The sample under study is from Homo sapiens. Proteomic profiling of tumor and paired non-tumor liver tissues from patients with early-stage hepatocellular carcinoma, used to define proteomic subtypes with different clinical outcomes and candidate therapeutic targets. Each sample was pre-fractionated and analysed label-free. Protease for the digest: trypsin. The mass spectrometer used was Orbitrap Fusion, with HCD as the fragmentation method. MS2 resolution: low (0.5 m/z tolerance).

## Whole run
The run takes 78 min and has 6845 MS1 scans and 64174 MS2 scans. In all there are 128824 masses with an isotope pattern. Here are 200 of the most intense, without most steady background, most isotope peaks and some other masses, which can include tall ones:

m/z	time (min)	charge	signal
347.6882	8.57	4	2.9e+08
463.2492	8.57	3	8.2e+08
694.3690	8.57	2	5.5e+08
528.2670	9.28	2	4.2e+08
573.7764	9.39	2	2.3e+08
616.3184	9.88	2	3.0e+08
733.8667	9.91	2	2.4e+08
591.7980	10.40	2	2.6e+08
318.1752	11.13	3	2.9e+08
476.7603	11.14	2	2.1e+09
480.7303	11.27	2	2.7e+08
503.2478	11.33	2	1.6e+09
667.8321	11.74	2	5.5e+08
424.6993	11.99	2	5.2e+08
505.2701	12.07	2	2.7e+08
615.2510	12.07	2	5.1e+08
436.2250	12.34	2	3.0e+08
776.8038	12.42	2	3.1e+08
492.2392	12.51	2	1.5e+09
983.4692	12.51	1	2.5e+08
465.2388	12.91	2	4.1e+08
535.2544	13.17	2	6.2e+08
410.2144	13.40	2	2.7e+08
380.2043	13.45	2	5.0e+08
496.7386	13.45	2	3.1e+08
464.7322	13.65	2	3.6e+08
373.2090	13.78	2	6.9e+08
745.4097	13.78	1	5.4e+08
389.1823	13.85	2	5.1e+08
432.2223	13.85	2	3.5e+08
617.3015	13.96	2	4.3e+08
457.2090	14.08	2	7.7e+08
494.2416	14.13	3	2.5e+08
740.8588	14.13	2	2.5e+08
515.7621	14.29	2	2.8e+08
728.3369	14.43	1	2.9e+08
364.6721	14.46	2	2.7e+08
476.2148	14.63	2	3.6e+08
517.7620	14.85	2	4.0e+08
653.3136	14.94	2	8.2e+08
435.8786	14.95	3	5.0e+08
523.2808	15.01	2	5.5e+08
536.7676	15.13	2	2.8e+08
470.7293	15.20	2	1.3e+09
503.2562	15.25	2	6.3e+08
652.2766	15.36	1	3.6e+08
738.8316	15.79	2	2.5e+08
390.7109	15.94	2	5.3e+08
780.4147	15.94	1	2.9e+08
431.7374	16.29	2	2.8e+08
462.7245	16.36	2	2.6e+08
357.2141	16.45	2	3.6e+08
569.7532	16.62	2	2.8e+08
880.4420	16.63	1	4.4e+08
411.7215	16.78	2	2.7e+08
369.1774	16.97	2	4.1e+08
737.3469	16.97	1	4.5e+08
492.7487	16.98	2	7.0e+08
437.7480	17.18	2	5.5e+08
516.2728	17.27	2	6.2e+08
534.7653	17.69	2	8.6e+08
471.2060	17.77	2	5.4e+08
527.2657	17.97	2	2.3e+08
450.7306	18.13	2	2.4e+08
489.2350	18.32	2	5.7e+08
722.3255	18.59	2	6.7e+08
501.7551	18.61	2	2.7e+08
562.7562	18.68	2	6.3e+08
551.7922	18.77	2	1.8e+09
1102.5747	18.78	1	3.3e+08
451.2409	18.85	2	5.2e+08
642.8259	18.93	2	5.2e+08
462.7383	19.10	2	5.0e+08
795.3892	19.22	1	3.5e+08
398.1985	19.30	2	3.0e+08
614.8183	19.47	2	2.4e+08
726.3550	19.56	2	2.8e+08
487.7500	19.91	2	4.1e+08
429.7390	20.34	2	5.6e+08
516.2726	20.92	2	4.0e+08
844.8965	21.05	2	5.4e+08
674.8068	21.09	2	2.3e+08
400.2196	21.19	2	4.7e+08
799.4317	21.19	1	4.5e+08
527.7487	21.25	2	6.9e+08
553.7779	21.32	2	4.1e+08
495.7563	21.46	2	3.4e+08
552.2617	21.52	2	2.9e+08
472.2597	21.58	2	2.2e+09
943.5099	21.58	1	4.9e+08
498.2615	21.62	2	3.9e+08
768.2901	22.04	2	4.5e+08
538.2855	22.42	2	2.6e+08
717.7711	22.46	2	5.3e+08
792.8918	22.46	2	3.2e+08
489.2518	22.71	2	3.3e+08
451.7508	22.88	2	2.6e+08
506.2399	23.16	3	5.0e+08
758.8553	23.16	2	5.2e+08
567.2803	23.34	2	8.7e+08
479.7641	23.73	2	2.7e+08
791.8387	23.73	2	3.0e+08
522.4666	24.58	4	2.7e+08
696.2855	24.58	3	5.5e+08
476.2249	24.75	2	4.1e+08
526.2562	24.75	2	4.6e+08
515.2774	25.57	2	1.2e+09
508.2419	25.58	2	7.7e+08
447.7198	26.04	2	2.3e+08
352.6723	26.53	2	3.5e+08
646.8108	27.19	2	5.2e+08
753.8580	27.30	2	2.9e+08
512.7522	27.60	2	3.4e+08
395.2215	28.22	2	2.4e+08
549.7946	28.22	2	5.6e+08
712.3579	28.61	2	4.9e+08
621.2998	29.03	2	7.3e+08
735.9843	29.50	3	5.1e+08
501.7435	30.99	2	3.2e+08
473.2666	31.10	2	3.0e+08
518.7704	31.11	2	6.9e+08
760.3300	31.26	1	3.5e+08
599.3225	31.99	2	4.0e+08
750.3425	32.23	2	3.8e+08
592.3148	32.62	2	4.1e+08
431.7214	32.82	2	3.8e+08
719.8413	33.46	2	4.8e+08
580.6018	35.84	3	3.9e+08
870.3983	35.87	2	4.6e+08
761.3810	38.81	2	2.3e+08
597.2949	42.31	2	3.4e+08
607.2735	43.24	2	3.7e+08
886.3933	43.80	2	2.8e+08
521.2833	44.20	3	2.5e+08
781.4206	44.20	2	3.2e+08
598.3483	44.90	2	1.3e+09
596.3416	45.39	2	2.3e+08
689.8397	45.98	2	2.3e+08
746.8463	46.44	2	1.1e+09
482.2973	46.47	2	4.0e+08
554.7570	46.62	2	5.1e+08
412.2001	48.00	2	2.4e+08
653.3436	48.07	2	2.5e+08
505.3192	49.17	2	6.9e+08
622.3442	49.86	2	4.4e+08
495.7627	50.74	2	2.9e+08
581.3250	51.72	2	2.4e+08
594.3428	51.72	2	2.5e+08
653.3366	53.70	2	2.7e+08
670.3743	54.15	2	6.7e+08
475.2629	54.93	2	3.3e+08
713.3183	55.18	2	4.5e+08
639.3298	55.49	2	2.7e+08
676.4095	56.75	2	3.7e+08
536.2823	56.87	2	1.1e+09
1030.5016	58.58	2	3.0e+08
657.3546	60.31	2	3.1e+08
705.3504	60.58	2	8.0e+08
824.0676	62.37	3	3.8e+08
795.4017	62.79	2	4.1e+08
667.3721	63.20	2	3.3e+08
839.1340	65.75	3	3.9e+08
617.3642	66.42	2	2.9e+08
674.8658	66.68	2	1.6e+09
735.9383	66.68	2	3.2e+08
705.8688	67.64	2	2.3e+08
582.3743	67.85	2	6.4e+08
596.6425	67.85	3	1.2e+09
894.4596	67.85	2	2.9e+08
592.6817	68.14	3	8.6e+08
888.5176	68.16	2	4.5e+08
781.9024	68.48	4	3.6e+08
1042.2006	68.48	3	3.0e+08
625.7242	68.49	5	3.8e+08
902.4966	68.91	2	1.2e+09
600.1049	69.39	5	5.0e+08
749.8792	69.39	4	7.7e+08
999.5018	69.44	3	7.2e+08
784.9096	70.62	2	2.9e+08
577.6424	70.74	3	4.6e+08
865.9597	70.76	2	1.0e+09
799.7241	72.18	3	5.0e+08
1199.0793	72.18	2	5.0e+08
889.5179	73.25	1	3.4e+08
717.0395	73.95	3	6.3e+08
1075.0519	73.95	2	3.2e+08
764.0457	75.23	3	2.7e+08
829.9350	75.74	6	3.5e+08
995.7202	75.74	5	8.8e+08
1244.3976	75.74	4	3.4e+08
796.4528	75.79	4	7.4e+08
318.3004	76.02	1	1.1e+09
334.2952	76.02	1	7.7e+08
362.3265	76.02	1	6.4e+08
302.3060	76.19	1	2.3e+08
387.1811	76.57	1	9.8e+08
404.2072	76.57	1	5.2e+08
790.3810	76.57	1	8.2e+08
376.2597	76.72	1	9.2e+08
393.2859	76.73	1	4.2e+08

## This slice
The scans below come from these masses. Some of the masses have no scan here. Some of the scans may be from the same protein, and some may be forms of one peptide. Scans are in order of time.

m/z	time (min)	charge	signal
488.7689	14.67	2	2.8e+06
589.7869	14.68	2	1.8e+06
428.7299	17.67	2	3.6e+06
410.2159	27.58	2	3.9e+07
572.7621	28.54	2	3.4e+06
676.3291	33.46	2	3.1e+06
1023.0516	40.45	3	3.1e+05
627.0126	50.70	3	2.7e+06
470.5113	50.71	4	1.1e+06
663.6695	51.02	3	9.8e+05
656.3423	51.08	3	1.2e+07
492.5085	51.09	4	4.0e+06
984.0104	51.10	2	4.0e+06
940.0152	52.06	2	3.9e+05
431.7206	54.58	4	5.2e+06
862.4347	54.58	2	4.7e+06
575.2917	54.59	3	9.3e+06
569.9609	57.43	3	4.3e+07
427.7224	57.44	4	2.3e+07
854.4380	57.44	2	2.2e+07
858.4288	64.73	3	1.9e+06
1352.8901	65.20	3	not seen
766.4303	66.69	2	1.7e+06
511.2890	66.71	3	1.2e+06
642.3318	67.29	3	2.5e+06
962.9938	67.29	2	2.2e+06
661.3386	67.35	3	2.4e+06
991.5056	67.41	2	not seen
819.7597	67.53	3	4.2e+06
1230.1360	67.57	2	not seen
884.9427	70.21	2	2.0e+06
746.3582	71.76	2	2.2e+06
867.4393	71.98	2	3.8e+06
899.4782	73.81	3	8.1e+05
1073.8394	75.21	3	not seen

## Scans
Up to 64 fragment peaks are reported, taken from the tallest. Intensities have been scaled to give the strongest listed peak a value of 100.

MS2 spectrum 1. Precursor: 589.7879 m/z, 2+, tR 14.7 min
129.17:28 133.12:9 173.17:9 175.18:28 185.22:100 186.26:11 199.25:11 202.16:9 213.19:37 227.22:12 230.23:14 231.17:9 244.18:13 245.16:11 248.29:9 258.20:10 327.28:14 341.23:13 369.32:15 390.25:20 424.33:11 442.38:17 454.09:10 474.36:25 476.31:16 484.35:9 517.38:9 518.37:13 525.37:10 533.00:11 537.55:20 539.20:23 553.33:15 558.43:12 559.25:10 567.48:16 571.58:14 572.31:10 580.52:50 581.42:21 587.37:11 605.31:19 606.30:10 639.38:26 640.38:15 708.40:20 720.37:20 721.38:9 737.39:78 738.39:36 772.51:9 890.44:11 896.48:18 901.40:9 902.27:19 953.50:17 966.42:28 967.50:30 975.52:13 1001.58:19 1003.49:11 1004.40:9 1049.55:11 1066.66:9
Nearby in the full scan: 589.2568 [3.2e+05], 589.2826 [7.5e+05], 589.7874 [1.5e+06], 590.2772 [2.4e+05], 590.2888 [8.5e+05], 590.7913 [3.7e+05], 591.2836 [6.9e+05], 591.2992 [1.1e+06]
Annotation: 133.12 = y1 +N | 390.25 = y3 +KE | 553.33 = y4 +Y | 737.39 = y6 +PS | 369.32 = y6^2 | 966.42 = y8 +ND | 213.19 = b2 +VI | 327.28 = b3 +N | 442.38 = b4 +D | 720.37 = y6-NH3 | 424.33 = b4-H2O | 185.22 = a2 | 580.52 = prec-H2O^2 | 721.38 = y6-NH3 iso1 | 738.39 = y6 iso1
Proposed peptide: VINDPSYKEN - 99%
Source protein: UDP-glucuronosyltransferase 2B7 (UGT2B7, P16662) (or a close relative)

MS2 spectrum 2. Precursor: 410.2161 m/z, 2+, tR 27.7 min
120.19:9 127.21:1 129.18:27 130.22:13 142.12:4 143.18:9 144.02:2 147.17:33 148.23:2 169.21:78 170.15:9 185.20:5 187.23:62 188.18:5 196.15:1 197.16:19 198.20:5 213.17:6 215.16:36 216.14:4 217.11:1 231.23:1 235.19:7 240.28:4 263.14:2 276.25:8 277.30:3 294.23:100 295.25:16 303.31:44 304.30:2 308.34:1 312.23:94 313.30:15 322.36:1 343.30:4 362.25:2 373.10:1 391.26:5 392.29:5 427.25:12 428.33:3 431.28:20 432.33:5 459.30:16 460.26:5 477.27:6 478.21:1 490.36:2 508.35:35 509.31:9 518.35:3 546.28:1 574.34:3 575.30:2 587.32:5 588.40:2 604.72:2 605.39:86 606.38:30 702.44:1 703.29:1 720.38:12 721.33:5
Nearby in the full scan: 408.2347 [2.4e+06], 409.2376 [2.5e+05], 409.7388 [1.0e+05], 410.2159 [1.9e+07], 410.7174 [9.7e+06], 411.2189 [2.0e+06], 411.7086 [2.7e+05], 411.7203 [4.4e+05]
Annotation: 215.16 = y2 +VP | 312.23 = y3 +P | 459.30 = y4 +F | 187.23 = b2 +SV | 508.35 = b5 +SSF | 605.39 = b6 +P | 197.16 = y2-H2O | 294.23 = y3-H2O | 169.21 = b2-H2O | 343.30 = b4-H2O | 490.36 = b5-H2O | 587.32 = b6-H2O | 120.19 = imm F | 460.26 = y4 iso1 | 509.31 = b5 iso1 | 588.40 = b6-H2O iso1 | 606.38 = b6 iso1
Proposed peptide: SVSSFPVP - 99%
Source protein: Autophagy-related protein 16-1 (ATG16L1, Q676U5)

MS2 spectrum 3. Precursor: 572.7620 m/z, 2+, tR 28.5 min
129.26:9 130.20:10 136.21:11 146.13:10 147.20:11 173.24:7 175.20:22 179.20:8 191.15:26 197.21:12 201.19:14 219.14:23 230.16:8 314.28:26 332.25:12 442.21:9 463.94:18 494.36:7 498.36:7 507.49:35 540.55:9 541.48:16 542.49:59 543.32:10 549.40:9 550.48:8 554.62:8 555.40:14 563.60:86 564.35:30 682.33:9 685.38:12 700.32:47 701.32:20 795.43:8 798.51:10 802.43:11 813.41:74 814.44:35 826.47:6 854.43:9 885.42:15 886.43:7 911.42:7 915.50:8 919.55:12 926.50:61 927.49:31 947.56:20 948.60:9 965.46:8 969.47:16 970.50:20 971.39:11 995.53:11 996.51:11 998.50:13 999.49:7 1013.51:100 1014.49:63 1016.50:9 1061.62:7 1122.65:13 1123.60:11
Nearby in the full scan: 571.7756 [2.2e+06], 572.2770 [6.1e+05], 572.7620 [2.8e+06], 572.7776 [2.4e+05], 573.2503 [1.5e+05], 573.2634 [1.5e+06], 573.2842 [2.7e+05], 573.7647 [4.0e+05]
Annotation: 147.20 = y1 +K | 549.40 = y5 | 700.32 = y6 +E(+21.98) | 813.41 = y7 +I | 926.50 = y8 +L | 463.94 = y8^2 | 1013.51 = y9 +S | 507.49 = y9^2 | 219.14 = b2 +MS | 332.25 = b3 +L | 854.43 = b7 | 911.42 = b8 +G | 998.50 = b9 +S | 130.20 = y1-NH3 | 682.33 = y6-H2O | 795.43 = y7-H2O | 995.53 = y9-H2O | 498.36 = y9-H2O^2 | 201.19 = b2-H2O | 314.28 = b3-H2O | 191.15 = a2 | 826.47 = a7 | 970.50 = a9 | 563.60 = prec-H2O^2 | 701.32 = y6 iso1 | 814.44 = y7 iso1 | 927.49 = y8 iso1 | 999.49 = b9 iso1 | 1014.49 = y9 iso1
Proposed peptide: MSLIEEEGSK with a sodium ion in place of a proton (+21.982 Da); the site is not settled - 90%
Source protein: Glycogen phosphorylase, liver form (PYGL, P06737)

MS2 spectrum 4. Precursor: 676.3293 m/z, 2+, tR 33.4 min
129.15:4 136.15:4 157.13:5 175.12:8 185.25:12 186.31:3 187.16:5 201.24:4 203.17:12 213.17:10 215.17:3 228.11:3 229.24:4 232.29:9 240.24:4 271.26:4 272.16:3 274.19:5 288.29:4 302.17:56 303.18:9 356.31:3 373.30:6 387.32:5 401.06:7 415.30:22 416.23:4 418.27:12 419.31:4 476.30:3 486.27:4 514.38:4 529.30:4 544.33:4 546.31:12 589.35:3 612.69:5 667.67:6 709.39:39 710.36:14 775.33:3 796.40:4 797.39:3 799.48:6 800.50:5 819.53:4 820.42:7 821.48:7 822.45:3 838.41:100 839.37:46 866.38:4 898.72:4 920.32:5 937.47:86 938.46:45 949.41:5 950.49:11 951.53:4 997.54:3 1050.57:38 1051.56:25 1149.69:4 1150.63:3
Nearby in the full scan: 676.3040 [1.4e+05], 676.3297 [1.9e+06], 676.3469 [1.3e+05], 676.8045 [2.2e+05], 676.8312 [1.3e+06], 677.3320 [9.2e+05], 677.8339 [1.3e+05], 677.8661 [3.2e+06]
Annotation: 232.29 = y2 +GR | 418.27 = y4 +GE | 546.31 = y5 +Q | 709.39 = y6 +Y | 838.41 = y7 +E | 937.47 = y8 +V | 1050.57 = y9 +L | 1149.69 = y10 +V | 203.17 = b2 +SD | 302.17 = b3 +V | 415.30 = b4 +L | 514.38 = b5 +V | 157.13 = y1-H2O | 215.17 = y2-NH3 | 529.30 = y5-NH3 | 820.42 = y7-H2O | 821.48 = y7-NH3 | 185.25 = b2-H2O | 274.19 = a3 | 387.32 = a4 | 486.27 = a5 | 175.12 = y1 or a2 | 136.15 = imm Y | 416.23 = b4 iso1 | 419.31 = y4 iso1 | 710.36 = y6 iso1 | 822.45 = y7-NH3 iso1 | 839.37 = y7 iso1 | 938.46 = y8 iso1 | 1051.56 = y9 iso1 | 1150.63 = y10 iso1
Proposed peptide: SDVLVEYQGEGR - 99%
Source protein: N-acetylglucosamine-6-sulfatase (GNS, P15586)

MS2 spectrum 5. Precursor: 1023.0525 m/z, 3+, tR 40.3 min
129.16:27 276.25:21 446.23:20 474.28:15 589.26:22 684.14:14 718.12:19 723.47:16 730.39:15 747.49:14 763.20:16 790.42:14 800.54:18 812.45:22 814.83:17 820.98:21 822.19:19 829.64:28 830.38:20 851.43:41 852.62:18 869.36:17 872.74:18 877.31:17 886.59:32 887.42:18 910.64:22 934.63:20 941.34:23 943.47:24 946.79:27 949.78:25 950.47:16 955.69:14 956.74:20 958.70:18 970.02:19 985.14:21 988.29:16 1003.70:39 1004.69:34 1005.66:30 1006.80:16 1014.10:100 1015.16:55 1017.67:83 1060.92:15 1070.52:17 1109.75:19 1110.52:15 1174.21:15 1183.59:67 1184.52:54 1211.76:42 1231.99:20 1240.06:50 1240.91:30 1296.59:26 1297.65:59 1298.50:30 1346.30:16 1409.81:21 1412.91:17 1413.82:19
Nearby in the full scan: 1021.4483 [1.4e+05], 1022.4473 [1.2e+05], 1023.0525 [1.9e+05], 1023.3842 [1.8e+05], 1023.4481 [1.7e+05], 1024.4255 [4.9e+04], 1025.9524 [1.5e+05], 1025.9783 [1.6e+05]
Annotation: 276.25 = y2 +TR | 851.43 = y7 | 1183.59 = y10 +C(+57.02)GD | 1296.59 = y11 +I | 1409.81 = y12 +L | 1003.70 = y17^2 | 1060.92 = y18^2 +D | 1211.76 = y21^2 +GED | 1240.06 = y22^2 +G | 1297.65 = y23^2 +D | 1412.91 = y25^2 +DD | 985.14 = y26^3 +K | 589.26 = b5 | 829.64 = b15^2 | 886.59 = b16^2 +L | 820.98 = b15-H2O^2 | 877.31 = b16-H2O^2 | 1014.10 = b18-H2O^2 | 446.23 = a4 | 474.28 = b4 or b9^2 | 852.62 = y7 iso1 | 1184.52 = y10 iso1
Proposed peptide: DKDDDGGEDDDANC(+57.02)NLIC(+57.02)GDEYGPETR plus a sodium ion in place of a proton (+21.982 Da), site not determined - 40%
Source protein: ATP-dependent RNA helicase A (DHX9, Q08211), if the peptide is right

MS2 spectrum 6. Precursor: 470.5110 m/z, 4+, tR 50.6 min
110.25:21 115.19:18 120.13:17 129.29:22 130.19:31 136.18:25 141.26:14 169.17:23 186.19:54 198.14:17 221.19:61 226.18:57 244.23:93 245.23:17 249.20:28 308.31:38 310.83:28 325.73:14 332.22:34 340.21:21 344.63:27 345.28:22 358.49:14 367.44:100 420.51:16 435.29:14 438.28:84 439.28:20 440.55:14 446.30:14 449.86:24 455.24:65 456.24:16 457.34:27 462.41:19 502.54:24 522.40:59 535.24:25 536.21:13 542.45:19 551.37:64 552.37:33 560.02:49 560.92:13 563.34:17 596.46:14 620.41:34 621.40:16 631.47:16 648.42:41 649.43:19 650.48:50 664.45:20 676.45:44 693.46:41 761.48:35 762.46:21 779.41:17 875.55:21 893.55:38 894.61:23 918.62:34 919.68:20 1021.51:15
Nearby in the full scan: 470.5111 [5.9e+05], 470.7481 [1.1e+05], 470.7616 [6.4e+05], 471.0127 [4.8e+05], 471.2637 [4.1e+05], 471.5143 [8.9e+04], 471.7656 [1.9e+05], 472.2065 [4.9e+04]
Annotation: 244.23 = y2 +PK | 438.28 = y4 +GH | 551.37 = y5 +L | 664.45 = y6 +L | 779.41 = y7 +D | 893.55 = y8 +N | 1021.51 = y9 +Q | 560.02 = y10^2 +P | 535.24 = y13^3 +K(+57.02)WI | 462.41 = b3 +LYK(+57.02) | 648.42 = b4 +W | 761.48 = b5 +I | 226.18 = y2-H2O | 249.20 = a2 | 110.25 = imm H | 136.18 = imm Y | 439.28 = y4 iso1 | 649.43 = b4 iso1 | 762.46 = b5 iso1 | 894.61 = y8 iso1
Proposed peptide: LYK(+57.02)WIPQNDLLGHPK - 70%; LYK(+57.02)WLPQNDLLGHPK - 10%
Source protein: UDP-glucuronosyltransferase 2B7 (UGT2B7, P16662) (or a close relative)

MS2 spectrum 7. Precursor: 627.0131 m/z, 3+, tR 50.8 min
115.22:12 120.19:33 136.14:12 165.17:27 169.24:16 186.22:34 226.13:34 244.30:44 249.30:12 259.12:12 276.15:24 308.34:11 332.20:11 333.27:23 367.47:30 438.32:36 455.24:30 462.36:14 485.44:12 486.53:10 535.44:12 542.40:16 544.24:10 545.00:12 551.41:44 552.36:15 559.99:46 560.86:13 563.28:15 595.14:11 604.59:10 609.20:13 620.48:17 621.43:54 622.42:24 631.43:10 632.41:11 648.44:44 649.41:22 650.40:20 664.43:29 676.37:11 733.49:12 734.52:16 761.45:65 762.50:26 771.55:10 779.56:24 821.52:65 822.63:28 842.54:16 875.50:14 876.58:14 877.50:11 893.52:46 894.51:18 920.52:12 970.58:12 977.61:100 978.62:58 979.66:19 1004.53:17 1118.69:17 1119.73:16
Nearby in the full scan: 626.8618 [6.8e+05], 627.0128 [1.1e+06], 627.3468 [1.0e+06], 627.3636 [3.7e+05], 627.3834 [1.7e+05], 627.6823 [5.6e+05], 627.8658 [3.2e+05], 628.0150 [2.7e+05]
Annotation: 244.30 = y2 +PK | 438.32 = y4 +GH | 551.41 = y5 +L | 664.43 = y6 +L | 779.56 = y7 +D | 893.52 = y8 +N | 1118.69 = y10 +PQ | 559.99 = y10^2 | 462.36 = b3 +LYK(+57.02) | 648.44 = b4 +W | 761.45 = b5 +I | 226.13 = y2-H2O | 259.12 = b2-H2O | 631.43 = b4-NH3 | 249.30 = a2 | 733.49 = a5 | 621.43 = prec-H2O^3 | 136.14 = imm Y | 552.36 = y5 iso1 | 649.41 = b4 iso1 | 762.50 = b5 iso1 | 894.51 = y8 iso1
Proposed peptide: LYK(+57.02)WIPQNDLLGHPK - 60%; LYK(+57.02)WLPQNDLLGHPK - 10%
Source protein: UDP-glucuronosyltransferase 2B7 (UGT2B7, P16662) (or a close relative), if the peptide is right

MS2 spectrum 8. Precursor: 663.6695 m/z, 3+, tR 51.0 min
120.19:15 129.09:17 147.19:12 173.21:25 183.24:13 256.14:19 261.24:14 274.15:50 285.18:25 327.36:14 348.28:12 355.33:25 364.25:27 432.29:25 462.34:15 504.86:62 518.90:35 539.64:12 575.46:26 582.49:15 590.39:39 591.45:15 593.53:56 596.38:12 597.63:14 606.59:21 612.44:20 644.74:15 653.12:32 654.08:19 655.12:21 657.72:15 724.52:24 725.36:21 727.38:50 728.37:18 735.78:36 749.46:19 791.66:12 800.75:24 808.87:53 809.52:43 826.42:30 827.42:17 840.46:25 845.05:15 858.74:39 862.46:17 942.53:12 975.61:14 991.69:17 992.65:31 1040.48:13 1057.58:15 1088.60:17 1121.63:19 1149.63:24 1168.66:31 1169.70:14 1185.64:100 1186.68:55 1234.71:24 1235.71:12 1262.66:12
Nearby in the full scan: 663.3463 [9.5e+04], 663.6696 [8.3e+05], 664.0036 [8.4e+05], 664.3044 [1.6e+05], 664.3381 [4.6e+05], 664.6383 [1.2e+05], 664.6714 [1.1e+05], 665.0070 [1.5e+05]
Annotation: no assignments
Proposed peptide: none found

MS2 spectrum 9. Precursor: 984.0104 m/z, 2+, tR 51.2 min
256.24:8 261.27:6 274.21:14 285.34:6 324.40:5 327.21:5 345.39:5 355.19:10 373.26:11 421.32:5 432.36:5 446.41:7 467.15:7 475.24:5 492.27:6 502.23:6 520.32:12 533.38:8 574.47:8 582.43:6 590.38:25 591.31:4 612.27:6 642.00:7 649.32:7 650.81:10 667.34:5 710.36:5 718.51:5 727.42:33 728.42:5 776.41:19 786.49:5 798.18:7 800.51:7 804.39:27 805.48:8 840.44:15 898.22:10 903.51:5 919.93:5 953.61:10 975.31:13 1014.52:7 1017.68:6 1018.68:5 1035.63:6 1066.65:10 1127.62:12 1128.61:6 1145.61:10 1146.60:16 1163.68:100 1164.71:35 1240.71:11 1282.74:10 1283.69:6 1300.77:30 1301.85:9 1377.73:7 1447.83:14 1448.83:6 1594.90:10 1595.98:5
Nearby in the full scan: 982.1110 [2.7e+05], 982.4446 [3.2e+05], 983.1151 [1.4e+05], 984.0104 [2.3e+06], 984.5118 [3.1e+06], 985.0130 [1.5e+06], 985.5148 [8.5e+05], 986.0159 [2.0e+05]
Annotation: 261.27 = y2 +NK | 446.41 = y4 +GQ | 533.38 = y5 +S | 590.38 = y6 +G | 727.42 = y7 +H | 840.44 = y8 +I | 953.61 = y9 +L | 1066.65 = y10 +L | 1163.68 = y11 +P | 582.43 = y11^2 | 1300.77 = y12 +H | 650.81 = y12^2 | 1447.83 = y13 +F | 1594.90 = y14 +F | 798.18 = y14^2 | 898.22 = y16^2 +TV | 274.21 = b3 +GDT | 373.26 = b4 +V | 520.32 = b5 +F | 667.34 = b6 +F | 804.39 = b7 +H | 1014.52 = b9 +PL | 1127.62 = b10 +L | 1240.71 = b11 +I | 1377.73 = b12 +H | 710.36 = y7-NH3 | 1145.61 = y11-H2O | 1146.60 = y11-NH3 | 1282.74 = y12-H2O | 256.24 = b3-H2O | 355.19 = b4-H2O | 502.23 = b5-H2O | 649.32 = b6-H2O | 786.49 = b7-H2O | 492.27 = a5 | 776.41 = a7 | 975.31 = prec-H2O^2 | 591.31 = y6 iso1 | 728.42 = y7 iso1 | 805.48 = b7 iso1 | 1128.61 = b10 iso1 | 1164.71 = y11 iso1 | 1301.85 = y12 iso1 | 1448.83 = y13 iso1 | 1595.98 = y14 iso1
Proposed peptide: GDTVFFHPLLIHGSGQNK - 99%
Source protein: Phytanoyl-CoA dioxygenase, peroxisomal (PHYH, O14832)

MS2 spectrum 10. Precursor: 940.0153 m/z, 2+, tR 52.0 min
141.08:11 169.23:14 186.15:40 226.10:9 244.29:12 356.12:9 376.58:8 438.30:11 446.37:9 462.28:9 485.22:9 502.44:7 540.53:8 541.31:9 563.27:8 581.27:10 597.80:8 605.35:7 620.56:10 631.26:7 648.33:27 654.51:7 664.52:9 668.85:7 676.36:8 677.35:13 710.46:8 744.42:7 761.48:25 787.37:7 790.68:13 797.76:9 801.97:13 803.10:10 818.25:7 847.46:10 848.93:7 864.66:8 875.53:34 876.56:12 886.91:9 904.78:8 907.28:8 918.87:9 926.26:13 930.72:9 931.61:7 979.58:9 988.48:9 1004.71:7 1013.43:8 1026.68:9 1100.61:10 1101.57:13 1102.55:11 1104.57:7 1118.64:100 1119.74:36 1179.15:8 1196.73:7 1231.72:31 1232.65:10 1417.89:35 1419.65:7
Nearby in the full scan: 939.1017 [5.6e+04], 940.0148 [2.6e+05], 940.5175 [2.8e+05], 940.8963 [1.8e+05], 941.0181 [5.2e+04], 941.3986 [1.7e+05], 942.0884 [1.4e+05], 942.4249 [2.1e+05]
Annotation: 244.29 = y2 +PK | 438.30 = y4 +GH | 664.52 = y6 +LL | 1118.64 = y10 | 1231.72 = y11 +I | 1417.89 = y12 +W | 801.97 = y13^2 +K(+57.02) | 462.28 = b3 +LYK(+57.02) | 648.33 = b4 +W | 761.48 = b5 +I | 1100.61 = b8 +PQN | 226.10 = y2-H2O | 875.53 = y8-H2O | 502.44 = y9-H2O^2 | 1101.57 = y10-NH3 | 631.26 = b4-NH3 | 744.42 = b5-NH3 | 876.56 = y8-H2O iso1 | 1102.55 = y10-NH3 iso1 | 1119.74 = y10 iso1 | 1232.65 = y11 iso1
Proposed peptide: LYK(+57.02)WIPQNDLLGHPK - 75%; LYK(+57.02)WLPQNDLLGHPK - 15%
Source protein: UDP-glucuronosyltransferase 2B7 (UGT2B7, P16662) (or a close relative)

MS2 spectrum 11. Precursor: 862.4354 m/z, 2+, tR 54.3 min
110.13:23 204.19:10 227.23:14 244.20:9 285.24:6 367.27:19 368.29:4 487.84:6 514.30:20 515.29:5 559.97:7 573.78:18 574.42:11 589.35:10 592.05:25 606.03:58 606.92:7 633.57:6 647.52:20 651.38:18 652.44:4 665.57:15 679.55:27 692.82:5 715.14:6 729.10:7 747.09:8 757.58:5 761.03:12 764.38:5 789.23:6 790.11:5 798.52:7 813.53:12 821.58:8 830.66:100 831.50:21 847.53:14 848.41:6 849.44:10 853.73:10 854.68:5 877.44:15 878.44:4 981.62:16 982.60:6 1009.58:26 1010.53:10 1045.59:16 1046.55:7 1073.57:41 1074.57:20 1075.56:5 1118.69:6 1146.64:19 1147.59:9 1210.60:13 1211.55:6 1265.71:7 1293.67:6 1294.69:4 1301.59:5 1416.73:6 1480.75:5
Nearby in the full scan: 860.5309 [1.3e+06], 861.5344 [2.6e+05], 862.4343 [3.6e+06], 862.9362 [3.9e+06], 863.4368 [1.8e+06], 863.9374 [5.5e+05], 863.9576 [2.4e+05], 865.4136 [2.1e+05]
Annotation: 204.19 = y2 +GK | 367.27 = y3 +Y | 514.30 = y4 +F | 651.38 = y5 +H | 847.53 = y7 +PV | 1480.75 = y12 | 244.20 = b2 +SR | 764.38 = b6 | 877.44 = b7 +L | 487.84 = b8^2 +P | 1073.57 = b9 +V | 1210.60 = b10 +H | 606.03 = b10^2 | 679.55 = b11^2 +F | 761.03 = b12^2 +Y | 227.23 = b2-NH3 | 589.35 = a5 | 849.44 = a7 | 1045.59 = a9 | 853.73 = prec-H2O^2 | 110.13 = imm H | 368.29 = y3 iso1 | 515.29 = y4 iso1 | 652.44 = y5 iso1 | 848.41 = y7 iso1 | 878.44 = b7 iso1 | 1074.57 = b9 iso1 | 1211.55 = b10 iso1
Proposed peptide: SRPEFM(+15.99)LPVHFYGK - 99%
Source protein: Glycogen phosphorylase, liver form (PYGL, P06737)

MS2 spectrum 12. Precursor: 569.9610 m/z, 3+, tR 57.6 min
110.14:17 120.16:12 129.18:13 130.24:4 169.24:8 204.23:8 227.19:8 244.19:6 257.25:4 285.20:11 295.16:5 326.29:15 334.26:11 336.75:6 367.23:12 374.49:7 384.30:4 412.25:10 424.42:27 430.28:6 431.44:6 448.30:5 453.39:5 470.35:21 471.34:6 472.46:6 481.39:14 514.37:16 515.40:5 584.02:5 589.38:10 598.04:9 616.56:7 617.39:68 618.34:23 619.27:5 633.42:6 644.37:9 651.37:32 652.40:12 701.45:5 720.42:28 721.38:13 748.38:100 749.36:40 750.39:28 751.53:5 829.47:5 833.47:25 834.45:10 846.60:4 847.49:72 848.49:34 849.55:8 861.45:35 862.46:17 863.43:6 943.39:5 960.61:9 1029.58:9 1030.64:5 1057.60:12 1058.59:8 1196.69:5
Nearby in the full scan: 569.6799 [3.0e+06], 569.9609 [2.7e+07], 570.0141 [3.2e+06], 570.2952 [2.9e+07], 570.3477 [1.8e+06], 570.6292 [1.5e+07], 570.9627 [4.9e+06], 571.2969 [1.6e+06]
Relative to scan 11, this peptide measures about 16.00 Da lighter. Recurring here: that scan's b2, y2, y3, y4, y5 and y7. Moved by the same mass, divided by the ion's charge: scan 11's b6 to 748.38, b7 to 861.45, b9 to 1057.60, b10^2 to 598.04.
Annotation: 204.23 = y2 +GK | 367.23 = y3 +Y | 514.37 = y4 +F | 651.37 = y5 +H | 326.29 = y5^2 | 750.39 = y6 +V | 847.49 = y7 +P | 424.42 = y7^2 | 960.61 = y8 +L | 244.19 = b2 +SR | 470.35 = b4 +PE | 617.39 = b5 +F | 748.38 = b6 +M | 861.45 = b7 +L | 1057.60 = b9 +PV | 598.04 = b10^2 +H | 129.18 = y1-H2O | 633.42 = y5-H2O | 227.19 = b2-NH3 | 720.42 = a6 | 110.14 = imm H | 120.16 = imm F | 471.34 = b4 iso1 | 515.40 = y4 iso1 | 618.34 = b5 iso1 | 652.40 = y5 iso1 | 749.36 = b6 iso1 | 751.53 = y6 iso1 | 848.49 = y7 iso1 | 862.46 = b7 iso1 | 1058.59 = b9 iso1
Proposed peptide: SRPEFMLPVHFYGK - 99%
Source protein: Glycogen phosphorylase, liver form (PYGL, P06737)

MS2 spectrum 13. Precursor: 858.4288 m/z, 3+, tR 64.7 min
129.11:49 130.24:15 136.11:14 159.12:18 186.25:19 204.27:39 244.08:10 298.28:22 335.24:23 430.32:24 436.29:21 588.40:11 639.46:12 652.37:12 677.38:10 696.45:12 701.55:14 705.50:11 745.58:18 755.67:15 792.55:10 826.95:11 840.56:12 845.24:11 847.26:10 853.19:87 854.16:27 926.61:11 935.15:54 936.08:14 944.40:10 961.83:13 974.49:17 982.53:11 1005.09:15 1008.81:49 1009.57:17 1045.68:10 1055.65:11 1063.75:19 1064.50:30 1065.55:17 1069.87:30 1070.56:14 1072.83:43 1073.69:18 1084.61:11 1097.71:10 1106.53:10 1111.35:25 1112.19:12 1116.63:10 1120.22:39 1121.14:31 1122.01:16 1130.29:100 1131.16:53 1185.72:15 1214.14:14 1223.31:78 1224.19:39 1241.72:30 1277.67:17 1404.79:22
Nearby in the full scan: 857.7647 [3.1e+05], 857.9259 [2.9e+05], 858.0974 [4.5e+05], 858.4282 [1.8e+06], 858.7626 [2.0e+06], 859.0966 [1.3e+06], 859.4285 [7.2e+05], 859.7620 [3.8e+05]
Annotation: 204.27 = y2 +GK | 335.24 = y3 +M | 436.29 = y4 +T | 652.37 = y6 +SE | 1064.50 = y10 | 1277.67 = y12 +GR | 639.46 = y12^2 | 745.58 = y14^2 +VL | 935.15 = y17^2 +YSE | 1008.81 = y18^2 +F | 1072.83 = y19^2 +Q | 1130.29 = y20^2 +D | 1223.31 = y21^2 +W | 430.32 = b3 +KWD | 705.50 = b5 +QF | 1084.61 = b8 +YSE | 755.67 = b12^2 | 961.83 = b16^2 | 1005.09 = b17^2 +S | 1069.87 = b18^2 +E | 1120.22 = b19^2 +T | 1185.72 = b20^2 +M | 129.11 = y1-H2O | 186.25 = y2-H2O | 1063.75 = y19-H2O^2 | 298.28 = b2-NH3 | 1111.35 = b19-H2O^2 | 677.38 = b11^2 or a5 | 1214.14 = b21^2 or y21-H2O^2 | 136.11 = imm Y | 159.12 = imm W | 1065.55 = y10 iso1
Proposed peptide: KWDQFYSEVLGRPTTLSETMGK - 99%
Source protein: UDP-glucuronosyltransferase 2B7 (UGT2B7, P16662)

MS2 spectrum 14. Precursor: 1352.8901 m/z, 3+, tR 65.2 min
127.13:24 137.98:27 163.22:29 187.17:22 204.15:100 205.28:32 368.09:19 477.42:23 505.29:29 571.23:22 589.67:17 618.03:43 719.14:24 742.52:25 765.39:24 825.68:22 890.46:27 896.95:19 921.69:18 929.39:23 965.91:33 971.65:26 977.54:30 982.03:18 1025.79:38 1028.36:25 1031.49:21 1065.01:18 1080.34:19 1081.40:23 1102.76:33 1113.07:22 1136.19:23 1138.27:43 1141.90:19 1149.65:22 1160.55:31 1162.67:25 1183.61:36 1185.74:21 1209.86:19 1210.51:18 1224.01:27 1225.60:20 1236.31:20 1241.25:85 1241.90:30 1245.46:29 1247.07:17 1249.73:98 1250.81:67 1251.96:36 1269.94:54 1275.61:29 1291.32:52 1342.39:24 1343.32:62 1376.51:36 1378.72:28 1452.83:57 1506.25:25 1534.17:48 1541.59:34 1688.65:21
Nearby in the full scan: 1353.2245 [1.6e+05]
Annotation: no assignments
Proposed peptide: no confident match

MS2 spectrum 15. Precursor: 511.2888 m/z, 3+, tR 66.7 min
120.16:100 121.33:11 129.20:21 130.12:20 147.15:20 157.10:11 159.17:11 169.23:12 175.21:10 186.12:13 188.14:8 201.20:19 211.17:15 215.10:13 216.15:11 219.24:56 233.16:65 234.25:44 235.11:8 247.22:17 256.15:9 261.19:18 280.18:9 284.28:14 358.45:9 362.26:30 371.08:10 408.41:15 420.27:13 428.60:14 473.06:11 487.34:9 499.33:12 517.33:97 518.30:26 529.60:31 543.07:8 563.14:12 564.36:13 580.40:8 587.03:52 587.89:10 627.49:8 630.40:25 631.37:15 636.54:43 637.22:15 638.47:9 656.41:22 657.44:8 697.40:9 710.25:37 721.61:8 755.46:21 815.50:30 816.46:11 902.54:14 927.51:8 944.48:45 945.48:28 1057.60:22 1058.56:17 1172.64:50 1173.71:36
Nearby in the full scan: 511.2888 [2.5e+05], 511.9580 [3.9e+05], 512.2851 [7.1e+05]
Annotation: 147.15 = y1 +K | 420.27 = y3 +WS | 517.33 = y4 +P | 630.40 = y5 +L | 815.50 = y6 +K(+57.02) | 408.41 = y6^2 | 944.48 = y7 +E | 473.06 = y7^2 | 1057.60 = y8 +I | 529.60 = y8^2 | 1172.64 = y9 +D | 587.03 = y9^2 | 636.54 = y10^2 +V | 710.25 = y11^2 +F | 261.19 = b2 +IF | 902.54 = b7 | 927.51 = y7-NH3 | 627.49 = y10-H2O^2 | 233.16 = a2 | 499.33 = y4-H2O or b8-H2O^2 | 120.16 = imm F | 159.17 = imm W | 518.30 = y4 iso1 | 816.46 = y6 iso1 | 945.48 = y7 iso1 | 1058.56 = y8 iso1 | 1173.71 = y9 iso1
Proposed peptide: IFVDIEK(+57.02)LPWSK - 90%
Source protein: Glycogen phosphorylase, liver form (PYGL, P06737)

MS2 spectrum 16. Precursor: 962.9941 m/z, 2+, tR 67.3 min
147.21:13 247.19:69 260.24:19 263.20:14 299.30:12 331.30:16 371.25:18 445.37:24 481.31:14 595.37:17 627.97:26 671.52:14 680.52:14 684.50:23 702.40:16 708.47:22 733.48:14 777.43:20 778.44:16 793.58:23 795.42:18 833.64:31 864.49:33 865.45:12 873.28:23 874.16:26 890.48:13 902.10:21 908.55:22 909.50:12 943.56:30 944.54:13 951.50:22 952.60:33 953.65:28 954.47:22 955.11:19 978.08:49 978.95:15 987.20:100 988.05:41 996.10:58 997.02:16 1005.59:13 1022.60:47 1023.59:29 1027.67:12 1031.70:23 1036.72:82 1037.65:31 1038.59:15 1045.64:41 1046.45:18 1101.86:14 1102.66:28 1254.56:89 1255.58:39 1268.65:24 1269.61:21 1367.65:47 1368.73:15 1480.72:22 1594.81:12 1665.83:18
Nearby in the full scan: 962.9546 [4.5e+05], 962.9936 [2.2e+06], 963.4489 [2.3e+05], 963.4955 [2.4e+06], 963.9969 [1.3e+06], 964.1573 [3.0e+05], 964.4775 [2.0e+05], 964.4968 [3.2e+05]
Annotation: 147.21 = y1 +K | 260.24 = y2 +L | 331.30 = y3 +A | 445.37 = y4 +N | 671.52 = y6 +LL | 371.25 = b3 +RVD | 733.48 = b6 +FNT | 864.49 = b7 +M | 951.50 = b8 +S | 1254.56 = b11 +STD | 627.97 = b11^2 | 1367.65 = b12 +L | 684.50 = b12^2 | 1480.72 = b13 +L | 1594.81 = b14 +N | 1665.83 = b15 +A | 833.64 = b15^2 | 865.45 = b7 iso1 | 1255.58 = b11 iso1 | 1368.73 = b12 iso1
Proposed peptide: RVDFNTMSSTDLLNALK - 99%
Source protein: UDP-glucuronosyltransferase 2B7 (UGT2B7, P16662) (or a close relative)

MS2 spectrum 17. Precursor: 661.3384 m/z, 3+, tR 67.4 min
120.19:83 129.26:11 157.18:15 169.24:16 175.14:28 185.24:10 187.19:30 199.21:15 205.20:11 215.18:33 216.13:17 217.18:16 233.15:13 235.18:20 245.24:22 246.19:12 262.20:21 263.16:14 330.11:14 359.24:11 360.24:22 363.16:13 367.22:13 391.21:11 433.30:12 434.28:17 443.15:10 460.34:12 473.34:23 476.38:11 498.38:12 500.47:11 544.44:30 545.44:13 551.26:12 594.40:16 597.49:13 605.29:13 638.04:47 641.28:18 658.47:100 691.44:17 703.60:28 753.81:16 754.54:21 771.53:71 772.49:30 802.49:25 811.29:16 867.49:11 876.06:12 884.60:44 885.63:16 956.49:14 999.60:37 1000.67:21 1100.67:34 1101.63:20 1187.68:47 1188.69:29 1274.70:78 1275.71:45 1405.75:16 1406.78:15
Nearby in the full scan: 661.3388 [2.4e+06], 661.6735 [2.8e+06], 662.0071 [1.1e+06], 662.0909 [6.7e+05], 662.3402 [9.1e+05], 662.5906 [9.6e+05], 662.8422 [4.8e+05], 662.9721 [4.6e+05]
Annotation: 175.14 = y1 +R | 360.24 = y2 +K(+57.02) | 473.34 = y3 +L | 544.44 = y4 +A | 658.47 = y5 +N | 771.53 = y6 +L | 884.60 = y7 +L | 999.60 = y8 +D | 500.47 = y8^2 | 1100.67 = y9 +T | 551.26 = y9^2 | 1187.68 = y10 +S | 594.40 = y10^2 | 1274.70 = y11 +S | 638.04 = y11^2 | 1405.75 = y12 +M | 703.60 = y12^2 | 753.81 = y13^2 +T | 811.29 = y14^2 +N | 215.18 = b2 +VD | 476.38 = b4 +FN | 157.18 = y1-H2O | 597.49 = b11-H2O^2 | 187.19 = a2 | 120.19 = imm F | 545.44 = y4 iso1 | 772.49 = y6 iso1 | 885.63 = y7 iso1 | 1000.67 = y8 iso1 | 1101.63 = y9 iso1 | 1188.69 = y10 iso1 | 1275.71 = y11 iso1 | 1406.78 = y12 iso1
Proposed peptide: VDFNTMSSTDLLNALK(+57.02)R - 90%
Source protein: UDP-glucuronosyltransferase 2B7 (UGT2B7, P16662)

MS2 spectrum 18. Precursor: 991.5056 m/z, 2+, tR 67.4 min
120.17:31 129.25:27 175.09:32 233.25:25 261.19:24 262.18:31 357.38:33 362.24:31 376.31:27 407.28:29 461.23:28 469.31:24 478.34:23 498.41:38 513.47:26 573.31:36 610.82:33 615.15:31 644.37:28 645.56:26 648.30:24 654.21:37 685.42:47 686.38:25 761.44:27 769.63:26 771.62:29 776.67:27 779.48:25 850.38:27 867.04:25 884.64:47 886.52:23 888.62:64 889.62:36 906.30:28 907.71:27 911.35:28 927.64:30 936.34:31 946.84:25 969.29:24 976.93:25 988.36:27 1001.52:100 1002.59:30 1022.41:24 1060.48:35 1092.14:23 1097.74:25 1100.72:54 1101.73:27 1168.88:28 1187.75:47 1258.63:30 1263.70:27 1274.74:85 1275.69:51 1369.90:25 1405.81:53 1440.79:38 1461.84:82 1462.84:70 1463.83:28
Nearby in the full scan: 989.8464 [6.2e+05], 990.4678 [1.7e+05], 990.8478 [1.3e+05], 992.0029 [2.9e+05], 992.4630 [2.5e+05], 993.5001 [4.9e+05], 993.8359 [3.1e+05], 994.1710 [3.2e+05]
Annotation: 175.09 = y1 +R | 771.62 = y6 | 884.64 = y7 +L | 1100.72 = y9 +TD | 1187.75 = y10 +S | 1274.74 = y11 +S | 1405.81 = y12 +M | 362.24 = b3 +VDF | 120.17 = imm F | 1101.73 = y9 iso1 | 1275.69 = y11 iso1
Proposed peptide: VDFNTMSSTDLLNALK(+57.02)R - 35%
Source protein: UDP-glucuronosyltransferase 2B7 (UGT2B7, P16662), if the peptide is right

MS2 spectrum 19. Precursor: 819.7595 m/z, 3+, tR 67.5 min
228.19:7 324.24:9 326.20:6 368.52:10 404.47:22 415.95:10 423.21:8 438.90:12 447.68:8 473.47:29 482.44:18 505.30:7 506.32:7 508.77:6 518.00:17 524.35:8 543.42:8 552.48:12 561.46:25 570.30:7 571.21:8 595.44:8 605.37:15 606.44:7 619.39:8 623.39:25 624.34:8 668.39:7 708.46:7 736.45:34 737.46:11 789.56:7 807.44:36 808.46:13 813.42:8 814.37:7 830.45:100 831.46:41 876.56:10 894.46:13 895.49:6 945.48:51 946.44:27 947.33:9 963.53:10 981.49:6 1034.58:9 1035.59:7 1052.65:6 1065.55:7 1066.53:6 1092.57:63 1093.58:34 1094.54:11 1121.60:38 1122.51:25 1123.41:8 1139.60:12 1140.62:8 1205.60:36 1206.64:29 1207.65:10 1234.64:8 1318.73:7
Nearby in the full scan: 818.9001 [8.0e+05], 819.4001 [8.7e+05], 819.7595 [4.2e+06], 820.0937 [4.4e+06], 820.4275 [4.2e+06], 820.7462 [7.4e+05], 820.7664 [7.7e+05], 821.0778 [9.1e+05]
Annotation: 505.30 = y5 | 619.39 = y6 +N | 830.45 = y8 +PN | 415.95 = y8^2 | 945.48 = y9 +D | 473.47 = y9^2 | 1092.57 = y10 +F | 1205.60 = y11 +L | 1318.73 = y12 +I | 324.24 = b3 +GHE | 423.21 = b4 +V | 524.35 = b5 +T | 623.39 = b6 +V | 736.45 = b7 +L | 807.44 = b8 +A | 404.47 = b8^2 | 894.46 = b9 +S | 447.68 = b9^2 | 981.49 = b10 +S | 1052.65 = b11 +A | 1139.60 = b12 +S | 570.30 = b12^2 | 813.42 = y8-NH3 | 605.37 = b6-H2O | 876.56 = b9-H2O | 963.53 = b10-H2O | 1034.58 = b11-H2O | 1121.60 = b12-H2O | 561.46 = b12-H2O^2 | 1234.64 = b13-H2O | 708.46 = a7 | 606.44 = b6-H2O iso1 | 624.34 = b6 iso1 | 737.46 = b7 iso1 | 808.46 = b8 iso1 | 831.46 = y8 iso1 | 895.49 = b9 iso1 | 946.44 = y9 iso1 | 1093.58 = y10 iso1 | 1122.51 = b12-H2O iso1 | 1140.62 = b12 iso1 | 1206.64 = y11 iso1
Proposed peptide: GHEVTVLASSASILFDPNNSSALK - 99%
Source protein: UDP-glucuronosyltransferase 2B7 (UGT2B7, P16662)

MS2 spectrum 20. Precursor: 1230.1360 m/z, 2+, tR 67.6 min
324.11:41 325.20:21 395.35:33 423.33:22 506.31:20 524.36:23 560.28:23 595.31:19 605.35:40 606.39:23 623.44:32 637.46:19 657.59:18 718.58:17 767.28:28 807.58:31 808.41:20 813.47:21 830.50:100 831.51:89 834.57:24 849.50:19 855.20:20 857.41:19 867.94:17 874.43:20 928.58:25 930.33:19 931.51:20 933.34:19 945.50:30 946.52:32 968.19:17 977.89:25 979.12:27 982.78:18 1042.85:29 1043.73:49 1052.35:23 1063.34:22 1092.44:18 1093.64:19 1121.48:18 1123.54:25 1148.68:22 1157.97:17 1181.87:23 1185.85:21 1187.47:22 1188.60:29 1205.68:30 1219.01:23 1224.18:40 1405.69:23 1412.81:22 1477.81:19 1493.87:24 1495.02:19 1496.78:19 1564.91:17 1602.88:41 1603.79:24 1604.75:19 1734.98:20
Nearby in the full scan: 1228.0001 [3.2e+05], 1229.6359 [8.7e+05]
Annotation: 830.50 = y8 | 945.50 = y9 +D | 1092.44 = y10 +F | 1205.68 = y11 +L | 1405.69 = y13 +SI | 324.11 = b3 +GHE | 423.33 = b4 +V | 524.36 = b5 +T | 623.44 = b6 +V | 807.58 = b8 +LA | 1052.35 = b11 +SSA | 813.47 = y8-NH3 | 928.58 = y9-NH3 | 1188.60 = y11-NH3 | 506.31 = b5-H2O | 605.35 = b6-H2O | 718.58 = b7-H2O | 1121.48 = b12-H2O | 395.35 = a4 | 595.31 = a6 | 808.41 = b8 iso1
Proposed peptide: GHEVTVLASSASILFDPNNSSALK picked at isotope +2 - 90%
Source protein: UDP-glucuronosyltransferase 2B7 (UGT2B7, P16662)

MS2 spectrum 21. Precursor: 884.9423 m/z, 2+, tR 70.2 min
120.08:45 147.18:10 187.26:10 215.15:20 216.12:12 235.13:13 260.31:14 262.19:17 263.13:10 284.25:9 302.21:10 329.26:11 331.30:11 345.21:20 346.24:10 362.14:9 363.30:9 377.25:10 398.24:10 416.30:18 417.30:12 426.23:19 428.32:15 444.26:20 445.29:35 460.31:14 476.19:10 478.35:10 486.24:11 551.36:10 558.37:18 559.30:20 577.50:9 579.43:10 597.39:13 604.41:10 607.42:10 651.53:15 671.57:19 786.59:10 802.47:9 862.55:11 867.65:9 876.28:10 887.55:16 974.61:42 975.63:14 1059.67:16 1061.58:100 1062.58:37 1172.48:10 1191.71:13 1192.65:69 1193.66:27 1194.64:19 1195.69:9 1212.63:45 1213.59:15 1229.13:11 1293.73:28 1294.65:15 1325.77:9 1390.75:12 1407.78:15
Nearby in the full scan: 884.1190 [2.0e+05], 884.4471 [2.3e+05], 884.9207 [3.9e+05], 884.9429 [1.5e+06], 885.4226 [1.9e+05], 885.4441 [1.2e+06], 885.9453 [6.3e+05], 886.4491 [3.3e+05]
Compared with scan 16, this peptide measures about 156.10 Da lighter. Recurring here: that scan's y1, y2, y3, y4 and y6. Shifted by that mass: scan 16's b3 to 215.15 (b2 here).
Annotation: 147.18 = y1 +K | 260.31 = y2 +L | 331.30 = y3 +A | 445.29 = y4 +N | 558.37 = y5 +L | 671.57 = y6 +L | 786.59 = y7 +D | 887.55 = y8 +T | 444.26 = y8^2 | 974.61 = y9 +S | 1061.58 = y10 +S | 1192.65 = y11 +M | 1293.73 = y12 +T | 1407.78 = y13 +N | 215.15 = b2 +VD | 362.14 = b3 +F | 476.19 = b4 +N | 428.32 = y4-NH3 | 1390.75 = y13-NH3 | 559.30 = b5-H2O | 187.26 = a2 | 120.08 = imm F | 975.63 = y9 iso1 | 1062.58 = y10 iso1 | 1193.66 = y11 iso1 | 1294.65 = y12 iso1
Proposed peptide: VDFNTMSSTDLLNALK - 99%
Source protein: UDP-glucuronosyltransferase 2B7 (UGT2B7, P16662) (or a close relative)

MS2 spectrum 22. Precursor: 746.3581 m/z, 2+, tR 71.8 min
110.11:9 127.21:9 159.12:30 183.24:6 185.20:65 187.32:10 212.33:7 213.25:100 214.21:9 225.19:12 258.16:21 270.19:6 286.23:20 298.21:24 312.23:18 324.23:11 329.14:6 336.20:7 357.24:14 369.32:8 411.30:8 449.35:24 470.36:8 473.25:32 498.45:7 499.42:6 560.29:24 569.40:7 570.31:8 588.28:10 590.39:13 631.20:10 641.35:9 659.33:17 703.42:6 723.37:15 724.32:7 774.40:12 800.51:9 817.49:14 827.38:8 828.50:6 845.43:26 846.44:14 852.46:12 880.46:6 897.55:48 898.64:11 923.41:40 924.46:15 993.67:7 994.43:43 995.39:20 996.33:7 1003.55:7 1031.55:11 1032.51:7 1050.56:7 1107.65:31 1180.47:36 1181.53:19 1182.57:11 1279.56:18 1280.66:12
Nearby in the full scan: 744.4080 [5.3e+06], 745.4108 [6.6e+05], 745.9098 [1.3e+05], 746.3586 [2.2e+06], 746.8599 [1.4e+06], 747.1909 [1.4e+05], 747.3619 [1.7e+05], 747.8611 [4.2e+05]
Annotation: 336.20 = y2 +WM | 473.25 = y3 +H | 560.29 = y4 +S | 723.37 = y5 +Y | 852.46 = y6 +E | 923.41 = y7 +A | 994.43 = y8 +A | 1180.47 = y9 +W | 1279.56 = y10 +V | 213.25 = b2 +VL | 312.23 = b3 +V | 498.45 = b4 +W | 569.40 = b5 +A | 185.20 = a2 | 470.36 = a4 | 110.11 = imm H | 159.12 = imm W | 724.32 = y5 iso1 | 924.46 = y7 iso1 | 995.39 = y8 iso1 | 1181.53 = y9 iso1 | 1280.66 = y10 iso1
Proposed peptide: VLVWAAEYSHWM - 99%
Source protein: UDP-glucuronosyltransferase 2B7 (UGT2B7, P16662) (or a close relative)

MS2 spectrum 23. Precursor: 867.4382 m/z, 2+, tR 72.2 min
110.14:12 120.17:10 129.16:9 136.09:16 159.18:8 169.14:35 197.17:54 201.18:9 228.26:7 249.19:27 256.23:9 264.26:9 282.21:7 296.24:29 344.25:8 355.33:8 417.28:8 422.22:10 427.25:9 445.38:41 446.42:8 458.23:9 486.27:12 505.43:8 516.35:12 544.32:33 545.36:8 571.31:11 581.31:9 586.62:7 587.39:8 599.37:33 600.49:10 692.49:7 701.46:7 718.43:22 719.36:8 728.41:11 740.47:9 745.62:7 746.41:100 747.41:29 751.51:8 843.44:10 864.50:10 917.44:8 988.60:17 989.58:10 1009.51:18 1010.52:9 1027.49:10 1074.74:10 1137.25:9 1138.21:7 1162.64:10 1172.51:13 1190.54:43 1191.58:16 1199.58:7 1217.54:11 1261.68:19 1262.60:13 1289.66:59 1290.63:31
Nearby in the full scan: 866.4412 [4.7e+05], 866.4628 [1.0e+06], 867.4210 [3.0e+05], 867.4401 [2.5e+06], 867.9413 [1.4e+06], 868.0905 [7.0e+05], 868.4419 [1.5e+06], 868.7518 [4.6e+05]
Annotation: 249.19 = y2 +VM | 445.38 = y4 +PV | 544.32 = y5 +V | 988.60 = y9 | 282.21 = b3 +HSG | 486.27 = b5 +GF | 599.37 = b6 +I | 746.41 = b7 +F | 843.44 = b8 +P | 422.22 = b8^2 | 1027.49 = b10 +PS | 1190.54 = b11 +Y | 1289.66 = b12 +V | 427.25 = y4-H2O | 581.31 = b6-H2O | 728.41 = b7-H2O | 1009.51 = b10-H2O | 1172.51 = b11-H2O | 197.17 = a2 | 458.23 = a5 | 571.31 = a6 | 718.43 = a7 | 1162.64 = a11 | 1261.68 = a12 | 120.17 = imm F | 136.09 = imm Y | 446.42 = y4 iso1 | 545.36 = y5 iso1 | 600.49 = b6 iso1 | 747.41 = b7 iso1 | 989.58 = y9 iso1 | 1010.52 = b10-H2O iso1 | 1191.58 = b11 iso1 | 1290.63 = b12 iso1
Proposed peptide: HSGGFIFPPSYVPVVM - 99%
Source protein: UDP-glucuronosyltransferase 2B7 (UGT2B7, P16662) (or a close relative)

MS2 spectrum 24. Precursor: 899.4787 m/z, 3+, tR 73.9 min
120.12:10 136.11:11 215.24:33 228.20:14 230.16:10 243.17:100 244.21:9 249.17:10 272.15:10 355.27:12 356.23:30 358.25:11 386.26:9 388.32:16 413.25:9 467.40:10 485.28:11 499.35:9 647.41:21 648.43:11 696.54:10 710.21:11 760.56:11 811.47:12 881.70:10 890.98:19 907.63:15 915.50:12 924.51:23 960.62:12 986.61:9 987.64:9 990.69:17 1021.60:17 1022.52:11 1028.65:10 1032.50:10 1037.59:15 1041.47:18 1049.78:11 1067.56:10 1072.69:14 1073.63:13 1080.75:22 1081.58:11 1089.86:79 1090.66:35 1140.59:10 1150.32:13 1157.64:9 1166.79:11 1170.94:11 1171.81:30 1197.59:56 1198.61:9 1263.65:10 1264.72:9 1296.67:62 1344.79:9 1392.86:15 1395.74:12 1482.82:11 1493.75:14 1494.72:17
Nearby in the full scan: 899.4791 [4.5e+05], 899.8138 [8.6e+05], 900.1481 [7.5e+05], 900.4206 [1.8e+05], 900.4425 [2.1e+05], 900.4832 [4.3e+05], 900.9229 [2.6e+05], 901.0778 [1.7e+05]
Annotation: 388.32 = y3 +QIK | 647.41 = y5 +MQ | 760.56 = y6 +I | 907.63 = y7 +F | 1021.60 = y8 +N | 1263.65 = y10 +LE | 1392.86 = y11 +E | 1493.75 = y12 +T | 990.69 = y16^2 | 1041.47 = y17^2 +T | 1089.86 = y18^2 +P | 243.17 = b2 +IE | 356.23 = b3 +I | 499.35 = y4-NH3 | 881.70 = y14-H2O^2 | 1080.75 = y18-H2O^2 | 215.24 = a2 | 120.12 = imm F | 136.11 = imm Y | 648.43 = y5 iso1 | 1022.52 = y8 iso1 | 1264.72 = y10 iso1
Proposed peptide: IEIYPTSLTK(+57.02)TELENFIMQQIK - 50%
Source protein: UDP-glucuronosyltransferase 2B7 (UGT2B7, P16662), if the peptide is right

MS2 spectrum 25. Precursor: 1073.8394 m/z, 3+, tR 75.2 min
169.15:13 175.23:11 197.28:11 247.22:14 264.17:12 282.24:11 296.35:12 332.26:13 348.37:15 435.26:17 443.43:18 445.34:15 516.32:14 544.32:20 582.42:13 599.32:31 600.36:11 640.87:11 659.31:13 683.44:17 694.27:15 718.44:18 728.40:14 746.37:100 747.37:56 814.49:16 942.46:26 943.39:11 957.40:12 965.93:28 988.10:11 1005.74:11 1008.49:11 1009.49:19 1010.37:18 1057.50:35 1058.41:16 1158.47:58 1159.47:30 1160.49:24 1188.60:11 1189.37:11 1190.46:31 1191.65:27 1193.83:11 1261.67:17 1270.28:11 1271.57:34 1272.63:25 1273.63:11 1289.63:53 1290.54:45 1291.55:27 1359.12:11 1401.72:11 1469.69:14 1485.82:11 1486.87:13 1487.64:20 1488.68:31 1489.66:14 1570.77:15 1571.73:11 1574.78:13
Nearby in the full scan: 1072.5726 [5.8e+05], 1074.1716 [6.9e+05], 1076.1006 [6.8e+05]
Annotation: 175.23 = y1 +R | 435.26 = y3 +ME | 582.42 = y4 +F | 683.44 = y5 +T | 814.49 = y6 +M | 942.46 = y7 +Q | 1057.50 = y8 +D | 1158.47 = y9 +T | 1271.57 = y10 +L | 1487.64 = y12 +SE | 1188.60 = y20^2 | 282.24 = b3 +HSG | 599.32 = b6 +GFI | 746.37 = b7 +F | 1190.46 = b11 | 1289.63 = b12 +V | 1485.82 = b14 +PV | 1488.68 = y26-H2O^2 | 264.17 = b3-H2O | 728.40 = b7-H2O | 1009.49 = b10-H2O | 1261.67 = a12 | 1469.69 = y12-H2O or y25^2 | 600.36 = b6 iso1 | 747.37 = b7 iso1 | 943.39 = y7 iso1 | 1058.41 = y8 iso1 | 1159.47 = y9 iso1 | 1191.65 = b11 iso1 | 1272.63 = y10 iso1 | 1290.54 = b12 iso1
Proposed peptide: HSGGFIFPPSYVPVVM(+15.99)SELTDQMTFMER picked at isotope +1 - 98%
Source protein: UDP-glucuronosyltransferase 2B7 (UGT2B7, P16662)

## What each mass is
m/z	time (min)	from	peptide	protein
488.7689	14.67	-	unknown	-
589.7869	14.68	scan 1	VINDPSYKEN	UGT2B7 (or a close relative)
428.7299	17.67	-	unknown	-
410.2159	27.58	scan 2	SVSSFPVP	ATG16L1
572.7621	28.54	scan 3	MSLIEEEGSK + a sodium ion in place of a proton (+21.982 Da) (site open)	PYGL
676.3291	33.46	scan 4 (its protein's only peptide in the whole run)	SDVLVEYQGEGR	GNS (rests on one peptide)
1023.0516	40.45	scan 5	DKDDDGGEDDDANC(+57.02)NLIC(+57.02)GDEYGPETR and a sodium ion in place of a proton (+21.982 Da), position not fixed by the fragments (only a guess)	DHX9, if the peptide is right
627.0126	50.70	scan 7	LYK(+57.02)WIPQNDLLGHPK (uncertain)	UGT2B7 (or a close relative), if the peptide is right
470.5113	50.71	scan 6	LYK(+57.02)WIPQNDLLGHPK (I or L uncertain)	UGT2B7 (or a close relative)
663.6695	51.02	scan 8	unknown	-
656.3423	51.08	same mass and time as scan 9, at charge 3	GDTVFFHPLLIHGSGQNK	PHYH
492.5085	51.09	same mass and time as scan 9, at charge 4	GDTVFFHPLLIHGSGQNK	PHYH
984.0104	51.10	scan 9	GDTVFFHPLLIHGSGQNK	PHYH
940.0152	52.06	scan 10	LYK(+57.02)WIPQNDLLGHPK (I or L uncertain)	UGT2B7 (or a close relative)
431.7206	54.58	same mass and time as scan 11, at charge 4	SRPEFM(+15.99)LPVHFYGK	PYGL
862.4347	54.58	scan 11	SRPEFM(+15.99)LPVHFYGK	PYGL
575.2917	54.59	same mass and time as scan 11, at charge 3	SRPEFM(+15.99)LPVHFYGK	PYGL
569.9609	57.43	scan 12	SRPEFMLPVHFYGK	PYGL
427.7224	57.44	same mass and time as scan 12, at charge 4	SRPEFMLPVHFYGK	PYGL
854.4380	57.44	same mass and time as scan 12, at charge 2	SRPEFMLPVHFYGK	PYGL
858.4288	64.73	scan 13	KWDQFYSEVLGRPTTLSETMGK	UGT2B7
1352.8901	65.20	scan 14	unknown	-
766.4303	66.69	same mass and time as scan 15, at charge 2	IFVDIEK(+57.02)LPWSK	PYGL
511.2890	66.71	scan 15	IFVDIEK(+57.02)LPWSK	PYGL
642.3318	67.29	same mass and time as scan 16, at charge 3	RVDFNTMSSTDLLNALK	UGT2B7 (or a close relative)
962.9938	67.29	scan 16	RVDFNTMSSTDLLNALK	UGT2B7 (or a close relative)
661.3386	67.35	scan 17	VDFNTMSSTDLLNALK(+57.02)R	UGT2B7
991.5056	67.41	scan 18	VDFNTMSSTDLLNALK(+57.02)R (only a guess)	UGT2B7, if the peptide is right
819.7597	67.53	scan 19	GHEVTVLASSASILFDPNNSSALK	UGT2B7
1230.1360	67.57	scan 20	GHEVTVLASSASILFDPNNSSALK picked at isotope +2	UGT2B7
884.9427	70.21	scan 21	VDFNTMSSTDLLNALK	UGT2B7 (or a close relative)
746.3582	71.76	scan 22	VLVWAAEYSHWM	UGT2B7 (or a close relative)
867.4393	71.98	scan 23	HSGGFIFPPSYVPVVM	UGT2B7 (or a close relative)
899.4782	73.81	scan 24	IEIYPTSLTK(+57.02)TELENFIMQQIK (uncertain)	UGT2B7, if the peptide is right
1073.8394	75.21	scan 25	HSGGFIFPPSYVPVVM(+15.99)SELTDQMTFMER picked at isotope +1	UGT2B7

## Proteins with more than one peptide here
- Scans 1, 6, 10, 13, 16, 17, 19, 20, 21, 22, 23 and 25: 10 peptides of UDP-glucuronosyltransferase 2B7 (UGT2B7, P16662). These scans cover residues 26-37, 50-73, 183-210, 231-252, 353-367 and 414-441 of its 529 residues. 6 of the peptides could also come from a close relative. Scans 7, 18 and 24 may belong here too.
- Scans 3, 11, 12 and 15: 3 peptides of Glycogen phosphorylase, liver form (PYGL, P06737). These scans cover residues 193-206, 353-364 and 429-438 of its 847 residues.